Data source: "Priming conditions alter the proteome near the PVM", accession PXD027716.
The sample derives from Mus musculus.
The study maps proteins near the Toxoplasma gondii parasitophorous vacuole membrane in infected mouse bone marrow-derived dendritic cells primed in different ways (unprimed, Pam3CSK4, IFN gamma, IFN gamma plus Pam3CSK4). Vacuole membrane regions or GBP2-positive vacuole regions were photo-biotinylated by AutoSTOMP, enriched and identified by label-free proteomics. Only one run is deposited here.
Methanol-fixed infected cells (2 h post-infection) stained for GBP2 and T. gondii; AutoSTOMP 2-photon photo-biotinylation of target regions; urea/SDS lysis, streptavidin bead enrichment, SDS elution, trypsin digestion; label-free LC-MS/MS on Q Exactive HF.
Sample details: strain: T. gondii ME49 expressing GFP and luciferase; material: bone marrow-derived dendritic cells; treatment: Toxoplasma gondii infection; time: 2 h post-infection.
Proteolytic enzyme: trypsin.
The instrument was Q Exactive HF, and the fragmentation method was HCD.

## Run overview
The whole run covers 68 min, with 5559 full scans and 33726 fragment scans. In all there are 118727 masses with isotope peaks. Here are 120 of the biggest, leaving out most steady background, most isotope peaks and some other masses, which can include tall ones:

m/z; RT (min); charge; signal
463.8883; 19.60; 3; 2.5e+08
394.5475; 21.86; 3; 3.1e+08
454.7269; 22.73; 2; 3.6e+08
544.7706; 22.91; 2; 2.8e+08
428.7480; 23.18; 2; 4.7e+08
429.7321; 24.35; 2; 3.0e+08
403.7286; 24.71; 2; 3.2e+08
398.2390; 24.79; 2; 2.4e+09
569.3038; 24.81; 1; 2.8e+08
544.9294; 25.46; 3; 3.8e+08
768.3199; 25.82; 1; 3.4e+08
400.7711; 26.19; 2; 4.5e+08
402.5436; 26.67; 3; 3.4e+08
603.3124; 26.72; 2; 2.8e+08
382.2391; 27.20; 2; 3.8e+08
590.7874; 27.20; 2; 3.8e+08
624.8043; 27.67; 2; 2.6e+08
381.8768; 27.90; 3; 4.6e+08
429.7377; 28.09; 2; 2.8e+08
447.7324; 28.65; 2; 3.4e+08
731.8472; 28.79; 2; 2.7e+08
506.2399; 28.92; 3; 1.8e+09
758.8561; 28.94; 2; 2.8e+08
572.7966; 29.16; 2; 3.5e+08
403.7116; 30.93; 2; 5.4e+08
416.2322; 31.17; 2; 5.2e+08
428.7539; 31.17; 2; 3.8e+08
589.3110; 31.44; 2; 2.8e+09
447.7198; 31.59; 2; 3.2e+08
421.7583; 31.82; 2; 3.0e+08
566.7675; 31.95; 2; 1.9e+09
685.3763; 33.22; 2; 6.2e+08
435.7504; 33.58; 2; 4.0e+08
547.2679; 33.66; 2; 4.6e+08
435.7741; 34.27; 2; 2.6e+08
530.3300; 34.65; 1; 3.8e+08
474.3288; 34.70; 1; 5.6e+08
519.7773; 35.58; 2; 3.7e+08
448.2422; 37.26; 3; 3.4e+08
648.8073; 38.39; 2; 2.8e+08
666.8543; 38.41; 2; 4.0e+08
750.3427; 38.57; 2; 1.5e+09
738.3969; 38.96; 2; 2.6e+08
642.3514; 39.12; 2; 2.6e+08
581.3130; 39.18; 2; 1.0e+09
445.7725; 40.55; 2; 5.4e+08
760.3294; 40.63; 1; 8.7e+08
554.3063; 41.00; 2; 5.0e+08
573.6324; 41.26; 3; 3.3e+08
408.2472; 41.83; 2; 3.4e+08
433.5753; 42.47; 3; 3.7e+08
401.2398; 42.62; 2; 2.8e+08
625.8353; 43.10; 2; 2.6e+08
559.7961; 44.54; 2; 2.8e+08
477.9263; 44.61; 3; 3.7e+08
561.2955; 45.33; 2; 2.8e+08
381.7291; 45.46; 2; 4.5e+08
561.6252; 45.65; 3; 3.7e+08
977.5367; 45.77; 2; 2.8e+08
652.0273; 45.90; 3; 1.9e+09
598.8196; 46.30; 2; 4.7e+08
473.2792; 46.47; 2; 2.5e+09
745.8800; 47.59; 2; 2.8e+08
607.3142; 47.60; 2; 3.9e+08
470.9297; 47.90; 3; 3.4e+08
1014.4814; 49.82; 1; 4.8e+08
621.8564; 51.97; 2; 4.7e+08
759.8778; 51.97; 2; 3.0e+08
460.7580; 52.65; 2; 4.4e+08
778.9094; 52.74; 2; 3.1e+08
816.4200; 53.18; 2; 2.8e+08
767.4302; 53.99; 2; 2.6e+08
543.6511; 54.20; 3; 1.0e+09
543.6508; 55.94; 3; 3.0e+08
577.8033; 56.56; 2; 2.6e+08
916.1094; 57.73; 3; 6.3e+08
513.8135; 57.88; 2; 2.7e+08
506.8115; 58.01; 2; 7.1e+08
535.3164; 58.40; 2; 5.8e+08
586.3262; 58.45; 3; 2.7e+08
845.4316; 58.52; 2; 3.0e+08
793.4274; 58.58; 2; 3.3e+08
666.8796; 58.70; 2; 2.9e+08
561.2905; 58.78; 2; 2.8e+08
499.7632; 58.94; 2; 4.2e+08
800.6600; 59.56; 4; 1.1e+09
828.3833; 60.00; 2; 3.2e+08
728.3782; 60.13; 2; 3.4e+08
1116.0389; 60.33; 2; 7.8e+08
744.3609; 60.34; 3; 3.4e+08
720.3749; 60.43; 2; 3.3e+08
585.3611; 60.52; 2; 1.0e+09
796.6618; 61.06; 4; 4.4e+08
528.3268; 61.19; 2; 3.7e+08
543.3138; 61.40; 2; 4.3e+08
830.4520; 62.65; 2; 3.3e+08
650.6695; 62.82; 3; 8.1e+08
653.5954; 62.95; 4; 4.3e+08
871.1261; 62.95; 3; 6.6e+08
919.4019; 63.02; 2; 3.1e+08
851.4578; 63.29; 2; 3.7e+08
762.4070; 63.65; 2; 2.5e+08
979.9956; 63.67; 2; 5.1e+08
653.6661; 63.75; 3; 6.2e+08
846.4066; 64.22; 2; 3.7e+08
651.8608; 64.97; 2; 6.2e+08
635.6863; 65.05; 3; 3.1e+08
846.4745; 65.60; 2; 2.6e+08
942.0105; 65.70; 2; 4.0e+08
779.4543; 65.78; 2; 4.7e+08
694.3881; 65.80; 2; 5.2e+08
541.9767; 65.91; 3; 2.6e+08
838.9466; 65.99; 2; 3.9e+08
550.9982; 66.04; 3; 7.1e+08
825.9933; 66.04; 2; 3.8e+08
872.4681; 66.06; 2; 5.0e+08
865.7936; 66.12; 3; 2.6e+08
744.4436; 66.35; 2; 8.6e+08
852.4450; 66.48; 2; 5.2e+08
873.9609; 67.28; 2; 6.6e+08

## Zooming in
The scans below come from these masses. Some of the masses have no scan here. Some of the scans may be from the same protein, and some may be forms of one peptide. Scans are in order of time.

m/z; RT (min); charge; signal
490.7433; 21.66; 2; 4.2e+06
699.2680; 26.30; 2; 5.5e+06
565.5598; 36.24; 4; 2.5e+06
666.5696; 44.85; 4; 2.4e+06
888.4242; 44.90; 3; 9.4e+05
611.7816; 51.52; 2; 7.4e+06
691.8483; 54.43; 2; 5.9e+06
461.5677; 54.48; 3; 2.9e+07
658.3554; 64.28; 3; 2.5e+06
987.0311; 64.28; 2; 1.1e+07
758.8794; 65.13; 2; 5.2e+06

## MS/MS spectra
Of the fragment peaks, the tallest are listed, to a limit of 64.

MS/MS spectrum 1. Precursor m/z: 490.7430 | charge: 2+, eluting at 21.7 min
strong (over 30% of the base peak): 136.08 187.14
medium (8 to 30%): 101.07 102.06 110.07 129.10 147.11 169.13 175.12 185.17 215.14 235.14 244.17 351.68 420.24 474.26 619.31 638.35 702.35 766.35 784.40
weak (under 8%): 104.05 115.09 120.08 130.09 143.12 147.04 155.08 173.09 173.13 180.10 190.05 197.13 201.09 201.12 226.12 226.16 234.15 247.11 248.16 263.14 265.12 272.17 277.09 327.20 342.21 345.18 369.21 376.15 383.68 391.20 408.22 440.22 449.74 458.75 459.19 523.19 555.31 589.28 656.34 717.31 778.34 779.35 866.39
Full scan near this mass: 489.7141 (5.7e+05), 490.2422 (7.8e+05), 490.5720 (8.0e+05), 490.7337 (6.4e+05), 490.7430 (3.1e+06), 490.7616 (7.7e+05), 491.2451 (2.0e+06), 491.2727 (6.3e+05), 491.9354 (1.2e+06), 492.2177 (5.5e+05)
Hits:
* TLM(ox)EVM(ox)PK, probability 0.99
Peak labels: Imm-E (102.06); Imm-M (104.05); y1-H2O (129.10); y1-NH3 (130.09); y1 (147.11); a2 (187.14); b2-H2O (197.13); b2 (215.14); y2-H2O (226.16); y2 (244.17); y3-CH4SO (327.20); y6-CH4SO++ (351.68); internal M(ox)EV (376.15); y6++ (383.68); y3 (391.20); y7-CH4SO++ (408.22); y7++ (440.22); parent-CH4SO++ (458.75); internal M(ox)EVM(ox) (523.19); y5-CH4SO (555.31); y5 (619.31); y6-CH4SO (702.35); y6 (766.35)

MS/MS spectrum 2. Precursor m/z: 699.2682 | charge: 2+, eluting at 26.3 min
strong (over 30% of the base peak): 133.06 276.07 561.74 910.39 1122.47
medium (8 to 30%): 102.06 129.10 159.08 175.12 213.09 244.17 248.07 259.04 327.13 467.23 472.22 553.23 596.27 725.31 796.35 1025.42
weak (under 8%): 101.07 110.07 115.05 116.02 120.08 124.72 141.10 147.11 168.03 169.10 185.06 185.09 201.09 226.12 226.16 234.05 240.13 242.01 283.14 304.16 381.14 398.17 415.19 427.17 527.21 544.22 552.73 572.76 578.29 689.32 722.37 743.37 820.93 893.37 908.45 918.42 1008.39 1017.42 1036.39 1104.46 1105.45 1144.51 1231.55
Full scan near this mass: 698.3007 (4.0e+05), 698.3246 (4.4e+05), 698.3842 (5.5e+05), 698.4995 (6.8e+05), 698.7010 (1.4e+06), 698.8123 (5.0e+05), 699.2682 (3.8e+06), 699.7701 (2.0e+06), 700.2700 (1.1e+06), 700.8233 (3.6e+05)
Hits:
* DC(cam)PDNAEEYER, probability 0.99
Peak labels: Imm-E (102.06); y1 (175.12); internal PD-CO (185.09); internal AE (201.09); internal PD (213.09); a2 (248.07); b2 (276.07); y2 (304.16); internal PDN (327.13); internal PDNA (398.17); y3 (467.23); internal PDNAE (527.21); y9-H2O++ (552.73); y9-NH3++ (553.23); y9++ (561.74); y4 (596.27); y5 (725.31); y6 (796.35); y7-NH3 (893.37); y7 (910.39); y8-NH3 (1008.39); y8 (1025.42); y9-H2O (1104.46); y9-NH3 (1105.45); y9 (1122.47)

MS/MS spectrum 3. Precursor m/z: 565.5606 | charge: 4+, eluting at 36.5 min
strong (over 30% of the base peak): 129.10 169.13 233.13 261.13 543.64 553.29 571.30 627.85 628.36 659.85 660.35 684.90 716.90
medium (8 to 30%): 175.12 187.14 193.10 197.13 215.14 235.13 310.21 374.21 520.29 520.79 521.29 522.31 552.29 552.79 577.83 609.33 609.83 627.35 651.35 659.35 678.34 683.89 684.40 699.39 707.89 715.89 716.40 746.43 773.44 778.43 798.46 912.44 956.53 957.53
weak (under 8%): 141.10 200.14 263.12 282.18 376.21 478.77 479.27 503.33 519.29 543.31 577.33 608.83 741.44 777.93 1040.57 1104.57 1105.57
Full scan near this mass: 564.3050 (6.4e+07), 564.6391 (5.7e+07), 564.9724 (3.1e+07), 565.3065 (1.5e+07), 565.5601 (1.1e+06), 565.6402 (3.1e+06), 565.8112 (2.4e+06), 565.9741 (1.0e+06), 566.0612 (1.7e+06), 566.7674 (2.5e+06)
Hits: unassigned
Some peaks fit a peptide that may have been co-isolated: M(ox)LITIM(ox)GTVKPNANR [z=3] - y1 (175.12); b2 (261.13); b3 (374.21); y5 (571.30); y6 (699.39); y7 (798.46); y9 (956.53)

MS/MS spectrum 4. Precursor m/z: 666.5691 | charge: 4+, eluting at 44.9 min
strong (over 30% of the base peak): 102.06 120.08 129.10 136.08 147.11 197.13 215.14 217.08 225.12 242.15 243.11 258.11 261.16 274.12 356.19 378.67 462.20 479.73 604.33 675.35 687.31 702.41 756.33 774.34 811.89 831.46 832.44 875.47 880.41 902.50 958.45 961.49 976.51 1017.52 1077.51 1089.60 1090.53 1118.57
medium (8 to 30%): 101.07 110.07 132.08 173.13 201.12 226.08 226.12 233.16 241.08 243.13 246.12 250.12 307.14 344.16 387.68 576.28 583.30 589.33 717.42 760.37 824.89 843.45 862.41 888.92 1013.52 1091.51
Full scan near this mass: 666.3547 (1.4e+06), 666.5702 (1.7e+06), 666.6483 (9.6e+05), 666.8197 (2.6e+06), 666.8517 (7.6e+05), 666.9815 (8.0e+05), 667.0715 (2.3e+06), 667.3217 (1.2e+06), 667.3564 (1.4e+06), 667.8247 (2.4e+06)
Hits:
* KM(ox)ADPQSIQESQNLSM(ox)FLANHNK, probability 0.99
Peak labels: Imm-Q (101.07); Imm-E (102.06); Imm-H (110.07); Imm-F (120.08); y1-H2O (129.10); y1 (147.11); b6++ (344.16); b7-H2O++ (378.67); b7++ (387.68); b4 (462.20); y5 (583.30); b6 (687.31); b7-H2O (756.33); y13++ (760.37); b7 (774.34); y14++ (824.89); y7 (843.45); y15-NH3++ (880.41); y15++ (888.92); y9-CH4SO (1013.52); y9 (1077.51)
Further peaks fit a co-eluting peptide: NQLTSLPSAIC(cam)K [z=2] - b2 (243.11); y2 (307.14); b3 (356.19); y6 (675.35); y8 (875.47); y9 (976.51); y10 (1089.60)

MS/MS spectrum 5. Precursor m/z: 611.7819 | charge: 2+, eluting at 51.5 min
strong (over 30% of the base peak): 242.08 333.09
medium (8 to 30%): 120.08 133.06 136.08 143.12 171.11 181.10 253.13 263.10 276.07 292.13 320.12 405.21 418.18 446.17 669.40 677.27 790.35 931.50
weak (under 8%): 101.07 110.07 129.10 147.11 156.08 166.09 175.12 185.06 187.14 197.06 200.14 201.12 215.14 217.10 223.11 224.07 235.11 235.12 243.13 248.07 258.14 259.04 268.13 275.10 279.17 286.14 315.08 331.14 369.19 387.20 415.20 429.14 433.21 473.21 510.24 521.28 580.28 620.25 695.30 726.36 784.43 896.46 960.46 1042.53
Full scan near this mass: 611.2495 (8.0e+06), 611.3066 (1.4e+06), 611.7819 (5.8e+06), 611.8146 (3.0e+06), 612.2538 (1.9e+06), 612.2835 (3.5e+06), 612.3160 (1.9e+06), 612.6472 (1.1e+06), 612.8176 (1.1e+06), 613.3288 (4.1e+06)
Hits:
* FDGILGM(ox)GYPH, probability 0.99
Peak labels: Imm-H (110.07); Imm-F (120.08); Imm-Y (136.08); y1 (156.08); a2 (235.11); y2-H2O (235.12); y2 (253.13); b2 (263.10); internal DGI (286.14); a3 (292.13); b3 (320.12); a4 (405.21); b4-H2O (415.20); b4 (433.21); y4 (473.21); y5 (620.25); y6 (677.27); y7-CH4SO (726.36); y7 (790.35); y9-CH4SO (896.46); y9 (960.46)

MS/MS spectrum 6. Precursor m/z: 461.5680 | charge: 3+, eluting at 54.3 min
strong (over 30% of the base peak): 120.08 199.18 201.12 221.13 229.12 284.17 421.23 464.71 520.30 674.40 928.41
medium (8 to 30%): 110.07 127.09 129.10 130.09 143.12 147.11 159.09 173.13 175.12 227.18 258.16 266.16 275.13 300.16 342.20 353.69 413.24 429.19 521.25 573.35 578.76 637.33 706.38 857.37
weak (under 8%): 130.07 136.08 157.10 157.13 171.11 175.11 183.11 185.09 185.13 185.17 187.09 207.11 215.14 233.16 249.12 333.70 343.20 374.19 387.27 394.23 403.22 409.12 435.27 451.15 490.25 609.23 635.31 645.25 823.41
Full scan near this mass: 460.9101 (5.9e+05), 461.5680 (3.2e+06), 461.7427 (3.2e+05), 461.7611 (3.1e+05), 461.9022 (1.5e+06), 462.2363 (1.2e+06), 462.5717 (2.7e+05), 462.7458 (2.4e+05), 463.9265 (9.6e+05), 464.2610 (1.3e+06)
Hits:
* ILDIAC(triox)WVHHK, probability 0.90
Peak labels: Imm-H (110.07); y1-H2O (129.10); y1-NH3 (130.09); y1 (147.11); internal IA-CO (157.13); Imm-W (159.09); internal IA (185.13); a2 (199.18); internal LD-CO (201.12); b2 (227.18); internal LD (229.12); y2-H2O (266.16); internal HH (275.13); y2 (284.17); internal DIA (300.16); b3 (342.20); y5++ (353.69); internal VHH (374.19); y3-H2O (403.22); internal AC(triox)W (409.12); internal LDIA (413.24); y3 (421.23); y6++ (429.19); internal DIAC(triox) (451.15); y7++ (464.71); y4 (520.30); y8++ (521.25); y9++ (578.76); y10++ (635.31); y5 (706.38); y6 (857.37); y7 (928.41)

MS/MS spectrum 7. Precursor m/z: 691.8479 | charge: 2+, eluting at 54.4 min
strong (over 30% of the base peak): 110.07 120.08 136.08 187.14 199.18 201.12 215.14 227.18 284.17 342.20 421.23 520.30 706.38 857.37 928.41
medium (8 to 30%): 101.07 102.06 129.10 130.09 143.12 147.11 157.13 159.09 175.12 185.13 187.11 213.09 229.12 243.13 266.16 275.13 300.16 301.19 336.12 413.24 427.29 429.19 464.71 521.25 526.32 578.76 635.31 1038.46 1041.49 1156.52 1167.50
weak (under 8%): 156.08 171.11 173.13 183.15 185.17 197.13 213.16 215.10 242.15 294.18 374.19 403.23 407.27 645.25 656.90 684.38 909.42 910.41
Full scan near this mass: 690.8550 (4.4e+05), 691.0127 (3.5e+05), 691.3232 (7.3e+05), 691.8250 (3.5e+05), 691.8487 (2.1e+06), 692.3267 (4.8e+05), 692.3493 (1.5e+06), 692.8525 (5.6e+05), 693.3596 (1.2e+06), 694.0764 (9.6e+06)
Same neutral mass as scan 6, at another charge and at about the same time. The peaks in common include scan 6's y5, y6, y6++, y7, y7++, y8++, y9++ and y10++.
Hits:
* ILDIAC(triox)WVHHK, probability 0.90
Peak labels: Imm-H (110.07); y1-H2O (129.10); y1-NH3 (130.09); y1 (147.11); internal IA-CO (157.13); Imm-W (159.09); internal IA (185.13); a2 (199.18); internal LD-CO (201.12); b2 (227.18); internal LD (229.12); y2-H2O (266.16); internal HH (275.13); y2 (284.17); internal DIA (300.16); b3 (342.20); internal VHH (374.19); internal LDIA (413.24); y3 (421.23); y6++ (429.19); y7++ (464.71); y4 (520.30); y8++ (521.25); b5 (526.32); y9++ (578.76); y10++ (635.31); y5 (706.38); y6 (857.37); y7 (928.41); y8 (1041.49); y9 (1156.52)

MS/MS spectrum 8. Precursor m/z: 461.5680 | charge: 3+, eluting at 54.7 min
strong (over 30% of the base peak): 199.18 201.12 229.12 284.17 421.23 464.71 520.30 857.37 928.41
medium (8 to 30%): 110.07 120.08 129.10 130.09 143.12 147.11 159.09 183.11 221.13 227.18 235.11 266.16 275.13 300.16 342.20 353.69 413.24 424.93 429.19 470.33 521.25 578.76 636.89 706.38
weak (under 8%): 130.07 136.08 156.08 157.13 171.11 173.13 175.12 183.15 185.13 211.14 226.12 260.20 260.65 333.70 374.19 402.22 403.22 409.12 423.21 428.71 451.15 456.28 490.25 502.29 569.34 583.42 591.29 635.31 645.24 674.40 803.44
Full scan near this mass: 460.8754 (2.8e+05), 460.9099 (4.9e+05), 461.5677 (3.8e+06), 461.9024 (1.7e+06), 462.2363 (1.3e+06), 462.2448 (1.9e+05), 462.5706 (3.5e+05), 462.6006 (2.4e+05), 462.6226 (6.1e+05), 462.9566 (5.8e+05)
The same precursor as scan 6 and at about the same time. The peaks in common include that scan's y5++, y6, y6++, y7, y7++, y8++, y9++ and y10++.
Hits:
* ILDIAC(triox)WVHHK, probability 0.90
Peak labels: Imm-H (110.07); y1-H2O (129.10); y1-NH3 (130.09); y1 (147.11); internal IA-CO (157.13); Imm-W (159.09); internal IA (185.13); a2 (199.18); internal LD-CO (201.12); b2 (227.18); internal LD (229.12); y4++ (260.65); y2-H2O (266.16); internal HH (275.13); y2 (284.17); internal DIA (300.16); b3 (342.20); y5++ (353.69); internal VHH (374.19); y3-H2O (403.22); internal AC(triox)W (409.12); internal LDIA (413.24); y3 (421.23); internal WVH (423.21); y6++ (429.19); internal DIAC(triox) (451.15); y7++ (464.71); y4-H2O (502.29); y4 (520.30); y8++ (521.25); y9++ (578.76); y10++ (635.31); y5 (706.38); y6 (857.37); y7 (928.41)

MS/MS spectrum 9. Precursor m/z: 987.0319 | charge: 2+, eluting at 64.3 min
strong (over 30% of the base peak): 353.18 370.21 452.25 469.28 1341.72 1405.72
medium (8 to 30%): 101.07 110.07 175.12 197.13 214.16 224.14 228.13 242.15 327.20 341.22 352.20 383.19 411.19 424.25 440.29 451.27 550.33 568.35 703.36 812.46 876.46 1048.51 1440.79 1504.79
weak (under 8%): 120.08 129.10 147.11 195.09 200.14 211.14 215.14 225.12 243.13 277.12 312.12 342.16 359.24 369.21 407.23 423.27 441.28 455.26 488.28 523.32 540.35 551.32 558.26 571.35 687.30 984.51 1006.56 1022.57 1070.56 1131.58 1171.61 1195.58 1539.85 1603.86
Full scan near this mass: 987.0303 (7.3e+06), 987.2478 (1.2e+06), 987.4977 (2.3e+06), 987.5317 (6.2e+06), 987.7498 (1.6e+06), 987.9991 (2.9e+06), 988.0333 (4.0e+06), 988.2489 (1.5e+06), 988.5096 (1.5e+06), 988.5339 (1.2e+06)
Hits:
* QLQVVPLFGDM(ox)QIELAR, probability 0.99
Peak labels: a1 (101.07); Imm-F (120.08); y1 (175.12); internal VP (197.13); internal QV-CO (200.14); internal PL (211.14); a2 (214.16); internal IE-CO (215.14); b2-H2O (224.14); b2-NH3 (225.12); internal QV (228.13); b2 (242.15); internal IE (243.13); internal QVV (327.20); internal LQV (341.22); b3-H2O (352.20); b3-NH3 (353.18); y3 (359.24); b3 (370.21); internal QVVP (424.25); internal LQVV (440.29); a4 (441.28); b4-H2O (451.27); b4-NH3 (452.25); b4 (469.28); y4 (488.28); a5 (540.35); b5-H2O (550.33); b5-NH3 (551.32); b5 (568.35); y12++ (703.36); y7-CH4SO (812.46); y7 (876.46); y9-CH4SO (984.51); y9 (1048.51); y10-CH4SO (1131.58); y10 (1195.58); y12-CH4SO (1341.72); y12 (1405.72); y13-CH4SO (1440.79); y13 (1504.79); y14-CH4SO (1539.85); y14 (1603.86)

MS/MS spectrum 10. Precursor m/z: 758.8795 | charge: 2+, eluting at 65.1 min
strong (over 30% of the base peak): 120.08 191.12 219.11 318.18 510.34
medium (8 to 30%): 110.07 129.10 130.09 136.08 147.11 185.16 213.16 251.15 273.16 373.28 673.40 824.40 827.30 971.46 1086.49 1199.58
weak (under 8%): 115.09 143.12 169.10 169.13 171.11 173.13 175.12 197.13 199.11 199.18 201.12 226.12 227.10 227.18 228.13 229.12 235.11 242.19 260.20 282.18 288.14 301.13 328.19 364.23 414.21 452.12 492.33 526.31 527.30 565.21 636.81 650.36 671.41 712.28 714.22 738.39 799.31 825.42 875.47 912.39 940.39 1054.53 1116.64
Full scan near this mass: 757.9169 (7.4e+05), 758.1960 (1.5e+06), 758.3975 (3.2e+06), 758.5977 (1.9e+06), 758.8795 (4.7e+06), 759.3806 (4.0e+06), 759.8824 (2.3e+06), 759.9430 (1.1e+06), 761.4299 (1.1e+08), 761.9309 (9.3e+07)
Hits:
* FAVLDFC(triox)YHLLK, probability 0.90
Peak labels: Imm-H (110.07); Imm-F (120.08); y1-H2O (129.10); y1-NH3 (130.09); Imm-Y (136.08); internal AV-CO (143.12); y1 (147.11); internal AV (171.11); internal VL-CO (185.16); a2 (191.12); internal LL-CO (199.18); internal LD-CO (201.12); internal VL (213.16); b2 (219.11); internal LL (227.18); internal LD (229.12); y2-H2O (242.19); internal HL (251.15); y2 (260.20); internal YH (301.13); b3 (318.18); internal VLD (328.19); internal HLL (364.23); y3 (373.28); internal YHL (414.21); internal C(triox)YH (452.12); y4-H2O (492.33); y4 (510.34); internal YHLL (527.30); internal C(triox)YHL (565.21); y5 (673.40); y6 (824.40); y7 (971.46); y8 (1086.49); y9 (1199.58)

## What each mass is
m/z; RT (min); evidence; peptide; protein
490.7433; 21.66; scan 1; TLM(ox)EVM(ox)PK; Cyfip1
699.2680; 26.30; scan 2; DC(cam)PDNAEEYER; Cyfip1
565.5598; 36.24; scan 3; not assigned; -
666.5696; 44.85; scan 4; KM(ox)ADPQSIQESQNLSM(ox)FLANHNK; Cyfip1
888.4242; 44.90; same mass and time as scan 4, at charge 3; KM(ox)ADPQSIQESQNLSM(ox)FLANHNK; Cyfip1
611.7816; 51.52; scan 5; FDGILGM(ox)GYPH; Ctsd
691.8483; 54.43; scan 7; ILDIAC(triox)WVHHK; Ctsd
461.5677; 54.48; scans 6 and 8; ILDIAC(triox)WVHHK; Ctsd
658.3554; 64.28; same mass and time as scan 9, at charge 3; QLQVVPLFGDM(ox)QIELAR; Cyfip1 (or a close relative)
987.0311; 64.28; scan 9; QLQVVPLFGDM(ox)QIELAR; Cyfip1 (or a close relative)
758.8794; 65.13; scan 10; FAVLDFC(triox)YHLLK; Cyfip1

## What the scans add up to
- Scans 1, 2, 4, 9 and 10: 5 peptides of Cytoplasmic FMR1-interacting protein 1 (Cyfip1, Q7TMB8). These scans cover residues 197-219, 301-317, 427-437, 951-958 and 1174-1185 of its 1253 residues. 1 of the peptides could also come from a close relative.
- Scans 5, 6, 7 and 8: 2 peptides of Cathepsin D (Ctsd, P18242). These scans cover residues 112-122 and 193-203 of its 410 residues.